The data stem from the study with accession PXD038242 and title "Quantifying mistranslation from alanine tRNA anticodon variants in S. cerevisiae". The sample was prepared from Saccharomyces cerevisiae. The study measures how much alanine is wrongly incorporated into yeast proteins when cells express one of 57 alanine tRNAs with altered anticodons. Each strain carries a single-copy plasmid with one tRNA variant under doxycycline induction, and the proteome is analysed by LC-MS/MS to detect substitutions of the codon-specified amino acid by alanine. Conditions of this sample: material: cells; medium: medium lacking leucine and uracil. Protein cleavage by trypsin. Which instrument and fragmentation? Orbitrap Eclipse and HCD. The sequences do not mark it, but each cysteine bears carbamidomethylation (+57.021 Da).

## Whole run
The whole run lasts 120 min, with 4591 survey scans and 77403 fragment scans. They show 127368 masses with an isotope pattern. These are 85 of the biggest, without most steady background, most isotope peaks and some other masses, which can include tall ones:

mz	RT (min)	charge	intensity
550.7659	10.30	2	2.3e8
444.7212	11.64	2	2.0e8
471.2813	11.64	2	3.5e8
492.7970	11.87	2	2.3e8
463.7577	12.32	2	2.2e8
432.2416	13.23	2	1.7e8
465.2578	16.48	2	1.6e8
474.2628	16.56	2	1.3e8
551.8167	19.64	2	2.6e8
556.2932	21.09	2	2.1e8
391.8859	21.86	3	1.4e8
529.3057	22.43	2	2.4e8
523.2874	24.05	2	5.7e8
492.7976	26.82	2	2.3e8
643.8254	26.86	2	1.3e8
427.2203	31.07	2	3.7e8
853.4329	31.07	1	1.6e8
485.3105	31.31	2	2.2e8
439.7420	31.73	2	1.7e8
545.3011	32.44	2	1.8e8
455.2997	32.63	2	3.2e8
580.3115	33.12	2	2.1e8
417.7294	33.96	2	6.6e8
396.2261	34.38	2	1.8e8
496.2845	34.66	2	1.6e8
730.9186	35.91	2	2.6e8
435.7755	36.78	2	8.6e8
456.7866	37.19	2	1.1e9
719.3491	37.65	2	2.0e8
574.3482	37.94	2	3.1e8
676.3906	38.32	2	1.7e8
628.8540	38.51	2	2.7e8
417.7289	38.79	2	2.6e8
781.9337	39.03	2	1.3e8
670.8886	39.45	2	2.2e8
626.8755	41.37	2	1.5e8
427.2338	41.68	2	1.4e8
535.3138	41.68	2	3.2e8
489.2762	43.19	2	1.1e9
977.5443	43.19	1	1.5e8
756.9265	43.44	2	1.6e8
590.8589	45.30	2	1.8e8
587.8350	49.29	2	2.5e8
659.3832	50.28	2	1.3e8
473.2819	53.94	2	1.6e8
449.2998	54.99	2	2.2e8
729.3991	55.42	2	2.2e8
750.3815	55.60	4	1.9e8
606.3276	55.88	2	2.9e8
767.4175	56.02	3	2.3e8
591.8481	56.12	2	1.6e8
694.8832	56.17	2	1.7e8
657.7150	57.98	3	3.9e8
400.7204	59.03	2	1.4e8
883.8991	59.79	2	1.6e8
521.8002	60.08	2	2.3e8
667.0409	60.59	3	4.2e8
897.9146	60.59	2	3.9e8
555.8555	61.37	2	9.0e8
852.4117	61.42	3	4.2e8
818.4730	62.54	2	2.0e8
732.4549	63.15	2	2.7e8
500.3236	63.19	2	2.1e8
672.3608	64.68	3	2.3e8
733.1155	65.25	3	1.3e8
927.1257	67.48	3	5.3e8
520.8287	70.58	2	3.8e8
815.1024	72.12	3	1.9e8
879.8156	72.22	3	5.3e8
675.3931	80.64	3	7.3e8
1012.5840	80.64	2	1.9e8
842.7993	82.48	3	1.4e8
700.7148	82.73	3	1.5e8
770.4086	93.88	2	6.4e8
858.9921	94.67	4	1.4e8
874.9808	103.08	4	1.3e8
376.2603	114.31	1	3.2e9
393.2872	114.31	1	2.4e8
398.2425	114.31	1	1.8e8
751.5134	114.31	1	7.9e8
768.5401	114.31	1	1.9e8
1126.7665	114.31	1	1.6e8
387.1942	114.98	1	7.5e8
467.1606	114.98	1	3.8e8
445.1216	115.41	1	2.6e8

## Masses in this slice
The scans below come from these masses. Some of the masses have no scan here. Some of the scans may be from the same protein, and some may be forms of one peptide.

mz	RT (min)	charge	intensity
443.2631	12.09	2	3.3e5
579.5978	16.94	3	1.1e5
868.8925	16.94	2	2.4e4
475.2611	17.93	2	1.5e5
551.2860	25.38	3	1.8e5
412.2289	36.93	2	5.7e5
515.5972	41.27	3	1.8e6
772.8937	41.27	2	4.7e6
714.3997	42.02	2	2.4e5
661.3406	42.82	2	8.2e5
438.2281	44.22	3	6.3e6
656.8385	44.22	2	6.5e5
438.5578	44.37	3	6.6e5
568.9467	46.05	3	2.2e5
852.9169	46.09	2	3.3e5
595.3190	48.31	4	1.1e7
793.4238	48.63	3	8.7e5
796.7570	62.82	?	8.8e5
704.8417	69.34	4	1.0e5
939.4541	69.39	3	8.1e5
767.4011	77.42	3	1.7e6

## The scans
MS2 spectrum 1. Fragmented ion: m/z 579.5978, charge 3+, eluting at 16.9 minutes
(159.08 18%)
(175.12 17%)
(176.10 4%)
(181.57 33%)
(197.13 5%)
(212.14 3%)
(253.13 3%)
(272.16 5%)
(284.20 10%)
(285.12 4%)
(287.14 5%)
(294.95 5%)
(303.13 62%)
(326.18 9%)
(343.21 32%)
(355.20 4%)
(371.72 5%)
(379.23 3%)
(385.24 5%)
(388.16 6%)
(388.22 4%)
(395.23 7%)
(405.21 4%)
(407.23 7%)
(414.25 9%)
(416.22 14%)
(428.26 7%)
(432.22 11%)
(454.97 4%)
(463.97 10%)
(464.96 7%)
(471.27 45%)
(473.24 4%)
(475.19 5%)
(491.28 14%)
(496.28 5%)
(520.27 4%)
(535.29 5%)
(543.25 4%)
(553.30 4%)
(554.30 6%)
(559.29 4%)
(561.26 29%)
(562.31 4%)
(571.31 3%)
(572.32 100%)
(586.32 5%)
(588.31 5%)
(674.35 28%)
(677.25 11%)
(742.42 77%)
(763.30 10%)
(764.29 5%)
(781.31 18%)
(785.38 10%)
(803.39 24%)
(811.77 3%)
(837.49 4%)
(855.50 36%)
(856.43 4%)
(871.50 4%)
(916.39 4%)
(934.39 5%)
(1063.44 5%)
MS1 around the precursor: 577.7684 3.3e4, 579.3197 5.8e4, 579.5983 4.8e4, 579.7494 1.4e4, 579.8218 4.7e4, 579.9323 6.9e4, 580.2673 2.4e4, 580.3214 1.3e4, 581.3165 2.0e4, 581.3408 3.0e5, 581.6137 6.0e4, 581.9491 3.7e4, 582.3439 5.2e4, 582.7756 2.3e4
Labelled peaks:
175.12 → y1
432.22 → y3
561.26 → y4
674.35 → y5
803.39 → y6
388.16 → b3
475.19 → b4
677.25 → b6
764.29 → b7
934.39 → b8
1063.44 → b9
287.14 → y2-NH3
543.25 → y4-H2O
785.38 → y6-H2O
Rank 1: YSHSSDSK[+42.0106]ELEQER
Conf.: very high
Other candidates: none in contention

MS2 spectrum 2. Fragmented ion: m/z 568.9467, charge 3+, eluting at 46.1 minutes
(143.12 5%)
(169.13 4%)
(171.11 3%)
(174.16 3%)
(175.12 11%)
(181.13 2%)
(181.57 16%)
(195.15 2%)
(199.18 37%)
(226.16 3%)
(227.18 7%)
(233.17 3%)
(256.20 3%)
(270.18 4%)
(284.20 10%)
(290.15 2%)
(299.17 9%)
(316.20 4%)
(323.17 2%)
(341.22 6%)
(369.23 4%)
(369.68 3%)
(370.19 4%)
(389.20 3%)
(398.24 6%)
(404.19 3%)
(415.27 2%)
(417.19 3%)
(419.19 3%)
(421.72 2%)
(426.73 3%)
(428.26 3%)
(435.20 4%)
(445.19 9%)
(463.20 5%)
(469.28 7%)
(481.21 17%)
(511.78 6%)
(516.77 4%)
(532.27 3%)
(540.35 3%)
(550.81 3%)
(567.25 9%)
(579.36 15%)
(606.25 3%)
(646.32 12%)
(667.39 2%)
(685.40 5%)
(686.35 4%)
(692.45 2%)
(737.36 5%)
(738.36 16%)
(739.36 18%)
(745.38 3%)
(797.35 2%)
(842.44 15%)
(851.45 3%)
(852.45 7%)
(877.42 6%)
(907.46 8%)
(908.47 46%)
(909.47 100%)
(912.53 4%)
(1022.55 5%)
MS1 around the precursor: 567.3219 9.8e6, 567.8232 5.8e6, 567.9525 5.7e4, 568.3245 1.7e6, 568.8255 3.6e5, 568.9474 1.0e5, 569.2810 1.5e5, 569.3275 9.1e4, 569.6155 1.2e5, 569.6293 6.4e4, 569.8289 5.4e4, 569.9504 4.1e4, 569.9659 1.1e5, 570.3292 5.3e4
Labelled peaks:
175.12 → y1
290.15 → y2
419.19 → y3
532.27 → y4
646.32 → y5
745.38 → y6
842.44 → y7
421.72 → y7++
606.25 → b5
143.12 → immonium K(ac)
Rank 1: TDNQFSK[+42.0106]PVNIEDR
Conf.: moderate
Other candidates: [+42.0106]-TDNQFSKPVNIEDR (very low)
The fragments leave the site open.

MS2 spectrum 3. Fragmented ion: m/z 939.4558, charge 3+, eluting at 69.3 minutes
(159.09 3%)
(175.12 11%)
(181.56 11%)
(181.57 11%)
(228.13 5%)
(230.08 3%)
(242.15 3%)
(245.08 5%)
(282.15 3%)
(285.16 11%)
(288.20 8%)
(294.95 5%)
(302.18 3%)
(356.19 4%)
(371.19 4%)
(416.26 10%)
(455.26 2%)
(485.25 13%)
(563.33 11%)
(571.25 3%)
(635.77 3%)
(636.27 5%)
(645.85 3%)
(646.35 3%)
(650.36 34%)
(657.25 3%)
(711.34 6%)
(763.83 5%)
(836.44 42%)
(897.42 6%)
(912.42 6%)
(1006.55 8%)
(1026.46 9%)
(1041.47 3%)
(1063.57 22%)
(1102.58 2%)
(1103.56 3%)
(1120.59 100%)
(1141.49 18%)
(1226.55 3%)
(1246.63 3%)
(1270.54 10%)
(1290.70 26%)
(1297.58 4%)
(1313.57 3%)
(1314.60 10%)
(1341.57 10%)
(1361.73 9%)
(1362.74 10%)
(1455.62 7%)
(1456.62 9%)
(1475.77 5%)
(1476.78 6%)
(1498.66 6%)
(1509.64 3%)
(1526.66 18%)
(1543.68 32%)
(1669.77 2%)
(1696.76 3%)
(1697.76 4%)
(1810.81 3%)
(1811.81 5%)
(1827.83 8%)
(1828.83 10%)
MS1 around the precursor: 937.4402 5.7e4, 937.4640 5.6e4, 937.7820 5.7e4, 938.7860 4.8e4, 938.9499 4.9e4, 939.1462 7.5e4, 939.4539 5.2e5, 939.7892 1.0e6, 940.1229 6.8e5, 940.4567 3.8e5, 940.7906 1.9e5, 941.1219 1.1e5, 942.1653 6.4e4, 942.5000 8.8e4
Labelled peaks:
175.12 → y1
288.20 → y2
416.26 → y3
563.33 → y4
650.36 → y5
836.44 → y6
1006.55 → y7
1063.57 → y8
1120.59 → y9
1290.70 → y10
645.85 → y10++
1361.73 → y11
1475.77 → y12
230.08 → b2
485.25 → b4
711.34 → b6
897.42 → b7
1026.46 → b8
1141.49 → b9
571.25 → b9++
1270.54 → b10
635.77 → b10++
1341.57 → b11
1455.62 → b12
1526.66 → b13
763.83 → b13++
1696.76 → b14
1810.81 → b16
1102.58 → y9-H2O
1103.56 → y9-NH3
1509.64 → b13-NH3
1313.57 → a11
1498.66 → a13
228.13 → K[+42.0106]G internal
242.15 → AK[+42.0106] internal
245.08 → ED internal
285.16 → K[+42.0106]GG internal
356.19 → NAK[+42.0106] internal
455.26 → K[+42.0106]GGK[+42.0106] internal
657.25 → PEWED internal
159.09 → immonium W
646.35 → y10++ M+1
1362.74 → y11 M+1
1456.62 → b12 M+1
1476.78 → y12 M+1
1697.76 → b14 M+1
1811.81 → b16 M+1
Rank 1: NDVRPEWEDEANAK[+42.0106]GGK[+42.0106]WSFQLR
Conf.: high
Other candidates: none in contention

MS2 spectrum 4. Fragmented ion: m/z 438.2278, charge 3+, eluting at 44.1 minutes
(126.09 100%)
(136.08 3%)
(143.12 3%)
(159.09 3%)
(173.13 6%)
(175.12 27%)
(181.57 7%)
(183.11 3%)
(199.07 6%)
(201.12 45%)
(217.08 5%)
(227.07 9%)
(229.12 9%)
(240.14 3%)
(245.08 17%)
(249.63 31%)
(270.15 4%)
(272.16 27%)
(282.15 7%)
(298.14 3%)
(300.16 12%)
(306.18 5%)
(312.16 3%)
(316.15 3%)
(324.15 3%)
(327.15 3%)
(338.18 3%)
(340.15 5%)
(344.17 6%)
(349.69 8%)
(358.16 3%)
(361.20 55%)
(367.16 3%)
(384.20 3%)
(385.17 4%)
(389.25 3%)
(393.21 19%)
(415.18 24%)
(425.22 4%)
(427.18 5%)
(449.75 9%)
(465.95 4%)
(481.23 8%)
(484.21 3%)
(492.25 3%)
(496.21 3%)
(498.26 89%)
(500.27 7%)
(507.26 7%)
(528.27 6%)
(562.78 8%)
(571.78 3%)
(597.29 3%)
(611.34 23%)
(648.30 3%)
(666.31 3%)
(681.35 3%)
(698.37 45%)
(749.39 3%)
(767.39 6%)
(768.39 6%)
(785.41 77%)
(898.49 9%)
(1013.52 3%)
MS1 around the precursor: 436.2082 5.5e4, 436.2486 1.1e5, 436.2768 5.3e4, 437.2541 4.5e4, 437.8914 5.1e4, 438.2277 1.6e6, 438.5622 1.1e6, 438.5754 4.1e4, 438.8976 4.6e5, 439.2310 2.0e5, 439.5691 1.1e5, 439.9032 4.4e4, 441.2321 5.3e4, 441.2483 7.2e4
Labelled peaks:
175.12 → y1
361.20 → y2
498.26 → y3
249.63 → y3++
611.34 → y4
306.18 → y4++
698.37 → y5
349.69 → y5++
785.41 → y6
393.21 → y6++
898.49 → y7
449.75 → y7++
1013.52 → y8
507.26 → y8++
571.78 → y9++
300.16 → b2
415.18 → b3
528.27 → b4
344.17 → y2-NH3
481.23 → y3-NH3
681.35 → y5-NH3
767.39 → y6-H2O
768.39 → y6-NH3
384.20 → y6-H2O++
562.78 → y9-H2O++
282.15 → b2-H2O
597.29 → b5-H2O
143.12 → a1
272.16 → a2
500.27 → a4
173.13 → LS-CO internal
183.11 → LS-H2O internal
201.12 → LS internal
217.08 → ED-CO internal
227.07 → ED-H2O internal
229.12 → DL internal
245.08 → ED internal
298.14 → DLS-H2O internal
316.15 → DLS internal
324.15 → HW internal
338.18 → SIH internal
340.15 → EDL-H2O internal
358.16 → EDL internal
425.22 → SSIH internal
126.09 → immonium K(ac)-NH3
159.09 → immonium W
Rank 1: K[+42.0106]EDLSSIHWR
Conf.: very high
Other candidates: none in contention

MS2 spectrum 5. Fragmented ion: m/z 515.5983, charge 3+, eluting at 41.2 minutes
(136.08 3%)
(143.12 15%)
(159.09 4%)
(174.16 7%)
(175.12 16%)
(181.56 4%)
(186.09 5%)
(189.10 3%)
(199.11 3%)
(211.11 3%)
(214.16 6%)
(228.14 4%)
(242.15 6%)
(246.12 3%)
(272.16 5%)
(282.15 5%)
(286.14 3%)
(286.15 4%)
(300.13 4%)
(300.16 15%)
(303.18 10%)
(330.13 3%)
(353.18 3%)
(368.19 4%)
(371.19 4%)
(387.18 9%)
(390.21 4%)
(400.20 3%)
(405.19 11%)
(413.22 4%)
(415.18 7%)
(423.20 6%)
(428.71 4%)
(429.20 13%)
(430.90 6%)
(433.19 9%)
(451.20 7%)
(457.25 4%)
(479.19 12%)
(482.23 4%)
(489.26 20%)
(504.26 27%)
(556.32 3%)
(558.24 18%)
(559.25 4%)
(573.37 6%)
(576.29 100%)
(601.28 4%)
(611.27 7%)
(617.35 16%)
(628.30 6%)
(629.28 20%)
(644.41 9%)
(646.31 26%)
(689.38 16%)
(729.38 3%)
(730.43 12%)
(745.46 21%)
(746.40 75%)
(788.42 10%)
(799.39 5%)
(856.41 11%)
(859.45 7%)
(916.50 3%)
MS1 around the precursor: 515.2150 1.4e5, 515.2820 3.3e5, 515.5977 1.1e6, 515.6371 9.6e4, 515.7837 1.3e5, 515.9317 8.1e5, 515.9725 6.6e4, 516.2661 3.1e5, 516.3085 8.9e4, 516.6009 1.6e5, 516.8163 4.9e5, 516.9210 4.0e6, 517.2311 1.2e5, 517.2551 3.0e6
Labelled peaks:
175.12 → y1
303.18 → y2
489.26 → y3
576.29 → y4
689.38 → y5
746.40 → y6
916.50 → y7
300.16 → b2
429.20 → b3
558.24 → b4
629.28 → b5
799.39 → b6
400.20 → b6++
856.41 → b7
428.71 → b7++
286.15 → y2-NH3
729.38 → y6-NH3
282.15 → b2-H2O
611.27 → b5-H2O
143.12 → a1
272.16 → a2
601.28 → a5
214.16 → AK[+42.0106]-CO internal
228.14 → K[+42.0106]G internal
242.15 → AK[+42.0106] internal
330.13 → EEA internal
353.18 → EAK[+42.0106]-H2O internal
371.19 → EAK[+42.0106] internal
159.09 → immonium W
Rank 1: K[+42.0106]EEEAK[+42.0106]GISWQR
Conf.: moderate
Other candidates: none in contention

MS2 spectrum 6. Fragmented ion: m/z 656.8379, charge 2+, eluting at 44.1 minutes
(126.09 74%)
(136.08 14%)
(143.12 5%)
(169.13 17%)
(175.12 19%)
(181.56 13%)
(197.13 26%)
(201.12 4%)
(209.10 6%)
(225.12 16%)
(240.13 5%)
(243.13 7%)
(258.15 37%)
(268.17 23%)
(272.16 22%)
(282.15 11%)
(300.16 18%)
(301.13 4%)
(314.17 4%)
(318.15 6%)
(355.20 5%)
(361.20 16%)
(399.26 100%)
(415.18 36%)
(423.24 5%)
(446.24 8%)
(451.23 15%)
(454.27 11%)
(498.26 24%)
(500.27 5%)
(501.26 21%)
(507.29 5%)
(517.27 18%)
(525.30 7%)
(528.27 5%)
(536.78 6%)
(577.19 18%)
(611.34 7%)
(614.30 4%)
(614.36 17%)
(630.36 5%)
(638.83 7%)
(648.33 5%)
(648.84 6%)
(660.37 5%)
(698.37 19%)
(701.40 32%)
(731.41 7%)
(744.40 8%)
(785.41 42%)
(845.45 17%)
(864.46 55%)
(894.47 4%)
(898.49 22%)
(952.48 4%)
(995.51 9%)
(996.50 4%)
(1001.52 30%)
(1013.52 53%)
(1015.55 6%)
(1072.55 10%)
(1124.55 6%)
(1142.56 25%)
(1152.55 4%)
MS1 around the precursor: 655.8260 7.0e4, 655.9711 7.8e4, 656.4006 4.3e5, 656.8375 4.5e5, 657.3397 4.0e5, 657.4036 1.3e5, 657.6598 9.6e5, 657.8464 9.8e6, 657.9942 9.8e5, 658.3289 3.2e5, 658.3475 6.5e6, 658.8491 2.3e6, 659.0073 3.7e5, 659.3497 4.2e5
Same neutral mass as scan 4, in a different charge state and at about the same time. Shared peaks include scan 4's y1, y2, y3, y4, y5, y6, y7 and y8.
Labelled peaks:
175.12 → y1
361.20 → y2
498.26 → y3
611.34 → y4
698.37 → y5
785.41 → y6
898.49 → y7
1013.52 → y8
1142.56 → y9
300.16 → b2
415.18 → b3
528.27 → b4
952.48 → b8
995.51 → y8-H2O
1124.55 → y9-H2O
282.15 → b2-H2O
143.12 → a1
272.16 → a2
500.27 → a4
126.09 → immonium K(ac)-NH3
Rank 1: K[+42.0106]EDLSSIHWR
Conf.: very high
Other candidates: none in contention

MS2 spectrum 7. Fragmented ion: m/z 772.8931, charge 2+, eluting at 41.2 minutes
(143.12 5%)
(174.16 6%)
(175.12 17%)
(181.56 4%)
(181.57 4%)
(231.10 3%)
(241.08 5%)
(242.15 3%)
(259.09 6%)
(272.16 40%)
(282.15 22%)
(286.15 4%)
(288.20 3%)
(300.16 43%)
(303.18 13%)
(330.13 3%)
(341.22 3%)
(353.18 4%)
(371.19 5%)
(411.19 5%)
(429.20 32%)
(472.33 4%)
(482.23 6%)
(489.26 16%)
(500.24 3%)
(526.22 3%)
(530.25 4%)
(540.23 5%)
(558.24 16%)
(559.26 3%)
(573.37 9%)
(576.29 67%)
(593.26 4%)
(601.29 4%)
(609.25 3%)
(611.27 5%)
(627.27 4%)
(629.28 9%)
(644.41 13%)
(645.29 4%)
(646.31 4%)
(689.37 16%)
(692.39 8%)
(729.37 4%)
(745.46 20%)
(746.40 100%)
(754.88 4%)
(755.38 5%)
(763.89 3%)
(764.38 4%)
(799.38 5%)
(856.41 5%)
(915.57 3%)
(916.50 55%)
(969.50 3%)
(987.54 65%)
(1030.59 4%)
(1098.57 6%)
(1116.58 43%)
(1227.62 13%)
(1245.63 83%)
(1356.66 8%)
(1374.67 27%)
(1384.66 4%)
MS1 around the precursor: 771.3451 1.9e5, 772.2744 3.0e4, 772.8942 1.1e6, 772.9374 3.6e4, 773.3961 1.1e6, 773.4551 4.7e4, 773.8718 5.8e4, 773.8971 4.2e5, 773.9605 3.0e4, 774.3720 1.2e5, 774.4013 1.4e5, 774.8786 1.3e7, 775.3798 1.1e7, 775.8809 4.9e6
Labelled peaks:
175.12 → y1
303.18 → y2
489.26 → y3
576.29 → y4
689.37 → y5
746.40 → y6
916.50 → y7
987.54 → y8
1116.58 → y9
1245.63 → y10
1374.67 → y11
300.16 → b2
429.20 → b3
558.24 → b4
629.28 → b5
799.38 → b6
856.41 → b7
969.50 → b8
286.15 → y2-NH3
729.37 → y6-NH3
1098.57 → y9-H2O
1227.62 → y10-H2O
1356.66 → y11-H2O
282.15 → b2-H2O
411.19 → b3-H2O
540.23 → b4-H2O
611.27 → b5-H2O
143.12 → a1
272.16 → a2
530.25 → a4
601.29 → a5
763.89 → prec-H2O++
764.38 → prec-NH3++
231.10 → EE-CO internal
241.08 → EE-H2O internal
242.15 → AK[+42.0106] internal
259.09 → EE internal
330.13 → EEA internal
341.22 → K[+42.0106]GI internal
353.18 → EAK[+42.0106]-H2O internal
371.19 → EAK[+42.0106] internal
500.24 → EEAK[+42.0106] internal
Rank 1: K[+42.0106]EEEAK[+42.0106]GISWQR
Conf.: high
Other candidates: none in contention

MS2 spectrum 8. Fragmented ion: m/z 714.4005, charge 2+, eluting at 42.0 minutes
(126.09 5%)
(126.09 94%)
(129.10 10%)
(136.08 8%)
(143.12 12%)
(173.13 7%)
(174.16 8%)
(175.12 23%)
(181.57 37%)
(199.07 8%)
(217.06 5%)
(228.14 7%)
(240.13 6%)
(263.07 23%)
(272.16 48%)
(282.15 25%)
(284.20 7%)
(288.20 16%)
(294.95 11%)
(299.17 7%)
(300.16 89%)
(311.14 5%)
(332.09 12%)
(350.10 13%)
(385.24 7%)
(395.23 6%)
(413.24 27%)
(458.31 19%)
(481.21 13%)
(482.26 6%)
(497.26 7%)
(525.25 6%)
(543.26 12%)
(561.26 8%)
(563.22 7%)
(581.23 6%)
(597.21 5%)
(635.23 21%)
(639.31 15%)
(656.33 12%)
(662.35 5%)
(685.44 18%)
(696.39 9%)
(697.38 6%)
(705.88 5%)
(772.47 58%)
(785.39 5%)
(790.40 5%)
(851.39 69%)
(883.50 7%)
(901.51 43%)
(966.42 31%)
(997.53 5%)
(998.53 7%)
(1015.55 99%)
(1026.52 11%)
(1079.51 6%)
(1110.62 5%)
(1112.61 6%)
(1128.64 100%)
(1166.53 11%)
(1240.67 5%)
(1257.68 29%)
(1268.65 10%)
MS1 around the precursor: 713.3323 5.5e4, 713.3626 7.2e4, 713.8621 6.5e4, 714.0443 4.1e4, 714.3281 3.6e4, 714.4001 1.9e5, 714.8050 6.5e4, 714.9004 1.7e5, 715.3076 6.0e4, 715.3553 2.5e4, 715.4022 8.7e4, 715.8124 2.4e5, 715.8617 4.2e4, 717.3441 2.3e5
Labelled peaks:
175.12 → y1
288.20 → y2
458.31 → y3
685.44 → y5
772.47 → y6
901.51 → y7
1015.55 → y8
1128.64 → y9
1257.68 → y10
300.16 → b2
413.24 → b3
656.33 → b5
883.50 → y7-H2O
998.53 → y8-NH3
1110.62 → y9-H2O
1240.67 → y10-NH3
282.15 → b2-H2O
395.23 → b3-H2O
143.12 → a1
272.16 → a2
385.24 → a3
705.88 → prec-NH3++
228.14 → IN internal
284.20 → IK[+42.0106] internal
126.09 → immonium K(ac)-NH3
Rank 1: K[+42.0106]EINESNIK[+42.0106]LR
Conf.: high
Other candidates: none in contention

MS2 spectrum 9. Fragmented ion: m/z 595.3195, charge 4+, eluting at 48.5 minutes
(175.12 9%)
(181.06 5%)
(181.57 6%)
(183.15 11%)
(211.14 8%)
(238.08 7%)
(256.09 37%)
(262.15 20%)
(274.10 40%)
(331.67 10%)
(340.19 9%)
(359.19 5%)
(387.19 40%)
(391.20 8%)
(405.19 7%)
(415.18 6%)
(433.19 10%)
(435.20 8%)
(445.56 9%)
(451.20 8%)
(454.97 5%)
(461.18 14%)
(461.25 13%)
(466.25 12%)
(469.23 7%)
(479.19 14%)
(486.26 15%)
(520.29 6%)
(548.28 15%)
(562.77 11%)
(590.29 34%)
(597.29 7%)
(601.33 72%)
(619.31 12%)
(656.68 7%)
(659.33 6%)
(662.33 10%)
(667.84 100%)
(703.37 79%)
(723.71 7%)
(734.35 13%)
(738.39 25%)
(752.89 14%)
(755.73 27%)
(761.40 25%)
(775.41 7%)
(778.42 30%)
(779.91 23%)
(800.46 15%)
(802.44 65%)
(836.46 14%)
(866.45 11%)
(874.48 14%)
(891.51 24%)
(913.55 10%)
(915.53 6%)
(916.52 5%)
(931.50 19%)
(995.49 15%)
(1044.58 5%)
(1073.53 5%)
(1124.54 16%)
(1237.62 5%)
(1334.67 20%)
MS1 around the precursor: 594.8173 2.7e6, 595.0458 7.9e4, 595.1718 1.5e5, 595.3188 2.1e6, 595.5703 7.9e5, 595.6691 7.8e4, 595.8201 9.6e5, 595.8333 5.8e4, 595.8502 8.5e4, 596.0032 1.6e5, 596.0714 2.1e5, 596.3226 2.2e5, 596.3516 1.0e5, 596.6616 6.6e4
Labelled peaks:
175.12 → y1
262.15 → y2
391.20 → y3
601.33 → y5
738.39 → y6
866.45 → y7
995.49 → y8
1124.54 → y9
562.77 → y9++
1237.62 → y10
619.31 → y10++
1334.67 → y11
667.84 → y11++
445.56 → y11+++
752.89 → y12++
656.68 → y16+++
755.73 → y19+++
211.14 → b2
548.28 → b5
775.41 → b7
874.48 → b8
1044.58 → b9
659.33 → y11-NH3++
183.15 → a2
520.29 → a5
340.19 → PLE internal
435.20 → PAEH internal
469.23 → PLEE internal
597.29 → PLEEQ internal
662.33 → PAEHLN internal
734.35 → PLEEQH internal
Rank 1: IPAEHLNVK[+42.0106]PLEEQHPLESR
Conf.: very high
Other candidates: none in contention

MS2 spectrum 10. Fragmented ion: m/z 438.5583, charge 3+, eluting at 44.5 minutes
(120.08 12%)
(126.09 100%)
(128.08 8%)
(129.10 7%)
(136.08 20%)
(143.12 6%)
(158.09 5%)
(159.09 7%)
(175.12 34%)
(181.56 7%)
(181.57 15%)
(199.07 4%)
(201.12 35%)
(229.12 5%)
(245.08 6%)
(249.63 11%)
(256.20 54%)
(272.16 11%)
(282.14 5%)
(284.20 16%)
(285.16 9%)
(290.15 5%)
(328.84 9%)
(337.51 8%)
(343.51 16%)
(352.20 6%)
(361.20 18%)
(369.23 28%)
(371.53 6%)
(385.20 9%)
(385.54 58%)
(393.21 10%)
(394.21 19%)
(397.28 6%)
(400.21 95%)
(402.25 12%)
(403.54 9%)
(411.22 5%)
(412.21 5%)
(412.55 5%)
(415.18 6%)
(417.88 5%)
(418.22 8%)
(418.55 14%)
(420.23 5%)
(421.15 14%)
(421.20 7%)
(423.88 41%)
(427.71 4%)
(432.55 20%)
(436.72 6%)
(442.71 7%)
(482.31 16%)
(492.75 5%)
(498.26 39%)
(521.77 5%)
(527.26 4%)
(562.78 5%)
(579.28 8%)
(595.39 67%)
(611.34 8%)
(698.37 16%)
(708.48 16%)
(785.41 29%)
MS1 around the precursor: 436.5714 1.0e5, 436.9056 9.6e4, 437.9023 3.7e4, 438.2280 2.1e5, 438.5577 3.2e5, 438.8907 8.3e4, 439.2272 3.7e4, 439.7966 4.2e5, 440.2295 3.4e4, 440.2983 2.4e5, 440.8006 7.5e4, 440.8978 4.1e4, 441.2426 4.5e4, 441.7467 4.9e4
Labelled peaks:
175.12 → y1
361.20 → y2
498.26 → y3
249.63 → y3++
611.34 → y4
698.37 → y5
785.41 → y6
393.21 → y6++
415.18 → b3
158.09 → y1-NH3
562.78 → y9-H2O++
282.14 → b2-H2O
143.12 → a1
272.16 → a2
432.55 → prec-NH3+++
126.09 → immonium K(ac)-NH3
159.09 → immonium W
Rank 1: K[+42.0106]EDLSSIHWR via the M+1 peak
Conf.: high
Other candidates: none in contention

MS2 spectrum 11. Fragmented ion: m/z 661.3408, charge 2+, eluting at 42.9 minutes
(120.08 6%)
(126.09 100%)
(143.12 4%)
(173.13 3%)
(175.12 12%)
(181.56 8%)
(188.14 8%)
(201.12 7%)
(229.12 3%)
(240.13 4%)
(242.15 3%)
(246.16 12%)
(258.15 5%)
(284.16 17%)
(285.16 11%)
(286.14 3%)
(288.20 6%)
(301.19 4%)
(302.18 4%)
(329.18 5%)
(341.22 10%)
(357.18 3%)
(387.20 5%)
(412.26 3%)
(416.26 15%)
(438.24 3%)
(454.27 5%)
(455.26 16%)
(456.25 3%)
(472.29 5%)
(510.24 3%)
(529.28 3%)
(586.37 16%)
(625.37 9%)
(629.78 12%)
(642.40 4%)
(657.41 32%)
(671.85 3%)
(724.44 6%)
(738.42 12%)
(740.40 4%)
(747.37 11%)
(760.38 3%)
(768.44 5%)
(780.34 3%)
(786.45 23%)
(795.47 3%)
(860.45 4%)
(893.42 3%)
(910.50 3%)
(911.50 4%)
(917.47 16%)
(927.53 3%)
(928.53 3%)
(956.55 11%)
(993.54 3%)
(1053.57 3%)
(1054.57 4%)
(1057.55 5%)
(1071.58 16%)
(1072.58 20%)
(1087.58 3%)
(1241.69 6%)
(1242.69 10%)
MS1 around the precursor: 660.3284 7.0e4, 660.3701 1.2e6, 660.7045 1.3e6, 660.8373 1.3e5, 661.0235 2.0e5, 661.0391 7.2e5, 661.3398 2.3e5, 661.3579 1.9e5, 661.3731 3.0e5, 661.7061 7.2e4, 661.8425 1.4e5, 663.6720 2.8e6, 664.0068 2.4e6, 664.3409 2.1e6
Labelled peaks:
175.12 → y1
288.20 → y2
747.37 → y6
860.45 → y7
917.47 → y8
1087.58 → y9
387.20 → b3-H2O
120.08 → immonium F
126.09 → immonium K(ac)-NH3
143.12 → immonium K(ac)
Rank 1: FSK[+42.0106]GITENDLR
Conf.: high
Other candidates: none in contention

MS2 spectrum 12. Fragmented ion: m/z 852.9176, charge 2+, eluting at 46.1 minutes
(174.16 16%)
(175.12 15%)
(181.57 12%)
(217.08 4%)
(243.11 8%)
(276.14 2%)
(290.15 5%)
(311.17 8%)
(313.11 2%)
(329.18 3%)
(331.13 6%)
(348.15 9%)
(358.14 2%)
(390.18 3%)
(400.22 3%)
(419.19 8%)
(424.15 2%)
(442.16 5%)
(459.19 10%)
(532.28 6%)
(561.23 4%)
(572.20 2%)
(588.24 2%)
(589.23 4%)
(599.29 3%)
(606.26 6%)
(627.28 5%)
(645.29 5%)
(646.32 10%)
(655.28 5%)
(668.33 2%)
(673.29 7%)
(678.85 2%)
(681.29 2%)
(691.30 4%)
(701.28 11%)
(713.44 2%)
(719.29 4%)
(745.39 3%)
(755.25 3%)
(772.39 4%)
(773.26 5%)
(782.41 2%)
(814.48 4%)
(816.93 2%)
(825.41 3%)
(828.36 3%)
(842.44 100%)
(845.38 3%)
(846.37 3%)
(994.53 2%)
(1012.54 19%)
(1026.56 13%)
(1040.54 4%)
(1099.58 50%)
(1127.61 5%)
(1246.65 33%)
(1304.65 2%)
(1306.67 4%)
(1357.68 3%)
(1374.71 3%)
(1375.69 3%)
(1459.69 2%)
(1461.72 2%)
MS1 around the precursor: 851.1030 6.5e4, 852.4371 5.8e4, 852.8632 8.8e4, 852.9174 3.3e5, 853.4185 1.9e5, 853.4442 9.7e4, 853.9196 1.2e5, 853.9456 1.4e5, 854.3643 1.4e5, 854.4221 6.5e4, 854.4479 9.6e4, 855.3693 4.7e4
Labelled peaks:
175.12 → y1
290.15 → y2
419.19 → y3
532.28 → y4
646.32 → y5
745.39 → y6
842.44 → y7
1012.54 → y8
1099.58 → y9
1246.65 → y10
1374.71 → y11
217.08 → b2
331.13 → b3
459.19 → b4
606.26 → b5
825.41 → y7-NH3
994.53 → y8-H2O
1357.68 → y11-NH3
678.85 → y11-H2O++
313.11 → b3-H2O
442.16 → b4-NH3
588.24 → b5-H2O
589.23 → b5-NH3
845.38 → b7-H2O
846.37 → b7-NH3
243.11 → NQ internal
276.14 → QF internal
311.17 → PVN internal
358.14 → DNQ internal
390.18 → NQF internal
668.33 → PVNIED internal
Rank 1: TDNQFSK[+42.0106]PVNIEDR
Conf.: very high
Other candidates: none in contention

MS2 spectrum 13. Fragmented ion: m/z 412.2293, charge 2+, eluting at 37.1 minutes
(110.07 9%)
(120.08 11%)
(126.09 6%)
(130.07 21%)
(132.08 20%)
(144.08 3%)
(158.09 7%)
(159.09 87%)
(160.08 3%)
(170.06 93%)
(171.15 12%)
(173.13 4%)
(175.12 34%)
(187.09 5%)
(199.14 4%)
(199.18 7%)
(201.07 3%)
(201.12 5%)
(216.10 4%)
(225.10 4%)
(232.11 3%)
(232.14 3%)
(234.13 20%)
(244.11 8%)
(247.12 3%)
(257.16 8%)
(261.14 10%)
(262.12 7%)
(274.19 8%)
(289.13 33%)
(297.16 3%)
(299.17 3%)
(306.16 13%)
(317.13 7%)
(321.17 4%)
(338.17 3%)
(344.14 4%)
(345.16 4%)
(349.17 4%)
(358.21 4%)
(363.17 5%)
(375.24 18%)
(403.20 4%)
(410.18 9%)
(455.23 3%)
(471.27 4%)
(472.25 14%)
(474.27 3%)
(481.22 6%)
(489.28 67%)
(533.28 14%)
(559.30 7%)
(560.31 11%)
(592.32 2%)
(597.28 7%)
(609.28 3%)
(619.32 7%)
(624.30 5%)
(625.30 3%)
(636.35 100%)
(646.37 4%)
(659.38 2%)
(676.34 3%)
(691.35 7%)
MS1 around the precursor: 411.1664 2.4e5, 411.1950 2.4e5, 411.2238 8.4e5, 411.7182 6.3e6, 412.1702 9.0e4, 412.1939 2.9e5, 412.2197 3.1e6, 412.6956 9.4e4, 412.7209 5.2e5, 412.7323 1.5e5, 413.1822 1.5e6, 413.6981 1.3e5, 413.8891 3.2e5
Labelled peaks: none
Rank 1: unknown

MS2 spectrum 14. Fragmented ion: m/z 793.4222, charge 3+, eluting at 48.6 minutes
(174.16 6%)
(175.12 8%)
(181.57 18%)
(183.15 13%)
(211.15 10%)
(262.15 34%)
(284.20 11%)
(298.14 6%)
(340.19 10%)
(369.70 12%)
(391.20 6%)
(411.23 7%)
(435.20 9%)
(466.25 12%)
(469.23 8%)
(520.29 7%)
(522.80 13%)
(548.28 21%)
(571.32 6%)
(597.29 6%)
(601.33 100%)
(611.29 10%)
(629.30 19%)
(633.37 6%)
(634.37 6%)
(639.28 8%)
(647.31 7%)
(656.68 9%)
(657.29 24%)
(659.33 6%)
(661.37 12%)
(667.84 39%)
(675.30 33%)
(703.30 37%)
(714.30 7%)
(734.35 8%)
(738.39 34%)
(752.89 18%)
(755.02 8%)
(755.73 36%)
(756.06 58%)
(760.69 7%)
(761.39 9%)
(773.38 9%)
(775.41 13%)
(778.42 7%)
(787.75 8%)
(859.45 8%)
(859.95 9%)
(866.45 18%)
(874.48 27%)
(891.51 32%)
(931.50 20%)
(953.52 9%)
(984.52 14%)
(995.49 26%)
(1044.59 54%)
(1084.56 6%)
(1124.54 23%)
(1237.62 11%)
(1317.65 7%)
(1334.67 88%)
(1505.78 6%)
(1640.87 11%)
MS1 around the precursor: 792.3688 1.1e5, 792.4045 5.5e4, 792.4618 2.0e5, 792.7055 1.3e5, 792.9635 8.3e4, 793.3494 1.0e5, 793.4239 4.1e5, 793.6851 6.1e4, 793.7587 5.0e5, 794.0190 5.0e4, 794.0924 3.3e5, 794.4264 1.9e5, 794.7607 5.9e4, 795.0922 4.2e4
Same neutral mass as scan 9, in a different charge state and at about the same time. Shared peaks include that scan's y7, y8, y9, y10, y11, y11++, y12++ and y19+++.
Labelled peaks:
175.12 → y1
262.15 → y2
391.20 → y3
601.33 → y5
738.39 → y6
369.70 → y6++
866.45 → y7
995.49 → y8
1124.54 → y9
1237.62 → y10
1334.67 → y11
667.84 → y11++
752.89 → y12++
859.45 → y14++
984.52 → y16++
1084.56 → y18++
755.73 → y19+++
211.15 → b2
411.23 → b4
548.28 → b5
661.37 → b6
775.41 → b7
874.48 → b8
1044.59 → b9
522.80 → b9++
571.32 → b10++
1640.87 → b14
1317.65 → y11-NH3
659.33 → y11-NH3++
183.15 → a2
520.29 → a5
633.37 → a6
787.75 → prec-NH3+++
298.14 → PAE internal
340.19 → PLE internal
435.20 → PAEH internal
469.23 → PLEE internal
597.29 → PLEEQ internal
734.35 → PLEEQH internal
756.06 → y19+++ M+1
859.95 → y14++ M+1
Rank 1: IPAEHLNVK[+42.0106]PLEEQHPLESR
Conf.: very high
Other candidates: none in contention

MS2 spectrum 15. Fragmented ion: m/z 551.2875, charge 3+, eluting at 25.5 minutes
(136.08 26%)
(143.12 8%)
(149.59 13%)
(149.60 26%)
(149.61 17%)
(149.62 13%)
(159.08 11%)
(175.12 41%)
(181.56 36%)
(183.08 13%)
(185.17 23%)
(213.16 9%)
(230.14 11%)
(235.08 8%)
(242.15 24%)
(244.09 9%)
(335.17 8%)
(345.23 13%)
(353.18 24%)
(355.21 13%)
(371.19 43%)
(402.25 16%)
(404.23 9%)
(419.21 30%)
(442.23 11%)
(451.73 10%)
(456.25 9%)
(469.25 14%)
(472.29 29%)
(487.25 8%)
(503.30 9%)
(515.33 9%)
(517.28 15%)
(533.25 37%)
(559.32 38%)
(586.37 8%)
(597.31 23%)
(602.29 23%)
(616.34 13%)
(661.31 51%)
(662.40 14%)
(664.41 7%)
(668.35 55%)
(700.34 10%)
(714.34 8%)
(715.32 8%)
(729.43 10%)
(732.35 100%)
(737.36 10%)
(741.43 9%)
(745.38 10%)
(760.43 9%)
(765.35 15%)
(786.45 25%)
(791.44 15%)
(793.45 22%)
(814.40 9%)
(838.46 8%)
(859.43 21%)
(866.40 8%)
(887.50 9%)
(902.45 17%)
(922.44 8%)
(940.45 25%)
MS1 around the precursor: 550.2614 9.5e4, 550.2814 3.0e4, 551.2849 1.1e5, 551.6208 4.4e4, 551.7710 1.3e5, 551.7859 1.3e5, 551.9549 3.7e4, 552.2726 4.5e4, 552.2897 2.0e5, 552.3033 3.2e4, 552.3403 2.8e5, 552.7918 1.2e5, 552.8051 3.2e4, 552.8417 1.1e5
Labelled peaks:
175.12 → y1
472.29 → y4
559.32 → y5
729.43 → y6
786.45 → y7
887.50 → y8
602.29 → b6
765.35 → b7
866.40 → b8
517.28 → y9-NH3++
737.36 → a7
136.08 → immonium Y
143.12 → immonium K(ac)
Rank 1: RPSSSSYTGK[+42.0106]SPLSR
Conf.: very high
Other candidates: none in contention

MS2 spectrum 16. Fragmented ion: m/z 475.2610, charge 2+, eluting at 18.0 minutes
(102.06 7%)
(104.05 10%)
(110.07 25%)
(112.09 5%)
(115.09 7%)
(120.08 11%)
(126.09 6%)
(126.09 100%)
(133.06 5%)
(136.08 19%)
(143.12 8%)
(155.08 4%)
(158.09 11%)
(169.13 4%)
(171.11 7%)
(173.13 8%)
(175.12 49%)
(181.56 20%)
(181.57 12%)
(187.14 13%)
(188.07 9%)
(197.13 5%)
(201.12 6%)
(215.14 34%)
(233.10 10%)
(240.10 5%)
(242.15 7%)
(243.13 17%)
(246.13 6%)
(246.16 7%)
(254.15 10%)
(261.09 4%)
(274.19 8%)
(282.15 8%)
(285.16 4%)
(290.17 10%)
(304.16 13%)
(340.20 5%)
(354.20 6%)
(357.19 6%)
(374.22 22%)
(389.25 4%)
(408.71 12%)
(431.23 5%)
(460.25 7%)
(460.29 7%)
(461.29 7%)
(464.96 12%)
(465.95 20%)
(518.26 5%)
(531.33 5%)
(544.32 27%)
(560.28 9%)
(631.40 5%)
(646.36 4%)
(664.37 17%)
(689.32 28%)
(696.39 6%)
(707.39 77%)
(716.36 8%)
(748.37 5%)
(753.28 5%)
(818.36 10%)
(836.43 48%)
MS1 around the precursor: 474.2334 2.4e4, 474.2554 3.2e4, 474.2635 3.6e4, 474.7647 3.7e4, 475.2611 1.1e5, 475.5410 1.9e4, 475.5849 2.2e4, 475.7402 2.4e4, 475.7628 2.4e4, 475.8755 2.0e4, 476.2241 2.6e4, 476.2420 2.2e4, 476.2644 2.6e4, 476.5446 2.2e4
Labelled peaks:
175.12 → y1
246.16 → y2
374.22 → y3
544.32 → y4
707.39 → y5
354.20 → y5++
836.43 → y6
243.13 → b2
158.09 → y1-NH3
357.19 → y3-NH3
215.14 → a2
102.06 → immonium E
112.09 → immonium R-NH3
126.09 → immonium K(ac)-NH3
136.08 → immonium Y
143.12 → immonium K(ac)
Rank 1: IEYK[+42.0106]QAR
Conf.: very high
Other candidates: none in contention

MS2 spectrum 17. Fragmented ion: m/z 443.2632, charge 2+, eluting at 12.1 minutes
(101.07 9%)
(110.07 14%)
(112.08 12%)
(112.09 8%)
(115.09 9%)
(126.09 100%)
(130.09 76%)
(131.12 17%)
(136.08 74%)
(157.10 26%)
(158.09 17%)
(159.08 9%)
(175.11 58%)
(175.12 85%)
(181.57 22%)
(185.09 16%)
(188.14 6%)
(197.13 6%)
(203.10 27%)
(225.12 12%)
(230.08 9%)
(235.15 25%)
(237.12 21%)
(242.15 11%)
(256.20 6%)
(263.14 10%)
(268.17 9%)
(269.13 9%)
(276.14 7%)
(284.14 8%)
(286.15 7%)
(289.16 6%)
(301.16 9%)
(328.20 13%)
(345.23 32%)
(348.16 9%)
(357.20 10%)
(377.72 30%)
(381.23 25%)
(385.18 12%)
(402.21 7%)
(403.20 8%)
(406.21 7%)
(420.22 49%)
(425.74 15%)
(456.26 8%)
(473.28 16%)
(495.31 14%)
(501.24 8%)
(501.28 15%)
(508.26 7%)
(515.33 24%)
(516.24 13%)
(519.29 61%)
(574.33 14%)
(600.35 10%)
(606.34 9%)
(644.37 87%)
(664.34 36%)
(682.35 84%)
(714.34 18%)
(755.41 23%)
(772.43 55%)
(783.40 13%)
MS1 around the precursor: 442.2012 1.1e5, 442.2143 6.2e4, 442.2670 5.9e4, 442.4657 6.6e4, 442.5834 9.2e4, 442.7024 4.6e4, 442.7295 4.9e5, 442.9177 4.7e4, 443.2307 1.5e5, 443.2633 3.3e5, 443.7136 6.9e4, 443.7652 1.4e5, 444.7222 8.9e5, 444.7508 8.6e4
Labelled peaks: none
Rank 1: not identified

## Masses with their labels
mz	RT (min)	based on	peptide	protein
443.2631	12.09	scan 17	unknown	-
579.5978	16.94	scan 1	YSHSSDSK[+42.0106]ELEQER	KSP1
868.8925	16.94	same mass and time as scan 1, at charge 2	YSHSSDSK[+42.0106]ELEQER	KSP1
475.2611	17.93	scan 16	IEYK[+42.0106]QAR	YJL049W
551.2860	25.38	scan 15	RPSSSSYTGK[+42.0106]SPLSR	KSP1
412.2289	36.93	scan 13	unknown	-
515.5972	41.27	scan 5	K[+42.0106]EEEAK[+42.0106]GISWQR (uncertain)	KES1, if the peptide is right
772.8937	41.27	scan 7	K[+42.0106]EEEAK[+42.0106]GISWQR	KES1
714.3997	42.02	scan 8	K[+42.0106]EINESNIK[+42.0106]LR	YJL049W
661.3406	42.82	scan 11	FSK[+42.0106]GITENDLR	YJL049W
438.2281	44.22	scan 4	K[+42.0106]EDLSSIHWR	KES1
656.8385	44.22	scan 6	K[+42.0106]EDLSSIHWR	KES1
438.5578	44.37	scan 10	K[+42.0106]EDLSSIHWR via the M+1 peak	KES1
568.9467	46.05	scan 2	TDNQFSK[+42.0106]PVNIEDR (site uncertain)	KSP1
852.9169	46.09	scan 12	TDNQFSK[+42.0106]PVNIEDR	KSP1
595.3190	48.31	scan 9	IPAEHLNVK[+42.0106]PLEEQHPLESR	KES1
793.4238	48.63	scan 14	IPAEHLNVK[+42.0106]PLEEQHPLESR	KES1
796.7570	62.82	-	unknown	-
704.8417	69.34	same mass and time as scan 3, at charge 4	NDVRPEWEDEANAK[+42.0106]GGK[+42.0106]WSFQLR	CDC33
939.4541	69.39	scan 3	NDVRPEWEDEANAK[+42.0106]GGK[+42.0106]WSFQLR	CDC33
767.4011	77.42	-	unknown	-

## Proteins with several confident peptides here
- Scans 1, 2, 12 and 15: 3 peptides of Serine/threonine-protein kinase KSP1 (KSP1, P38691). These scans cover residues 471-484, 589-603 and 811-824 of its 1029 residues.
- Scans 4, 6, 7, 9, 10 and 14: 3 peptides of Oxysterol-binding protein homolog 4 (KES1, P35844). These scans cover residues 295-314, 348-359 and 411-420 of its 434 residues. Scan 5 may belong here too.
- Scans 8, 11 and 16: 3 peptides of Uncharacterized protein YJL049W (YJL049W, P47048). These scans cover residues 227-237, 257-267 and 280-286 of its 450 residues.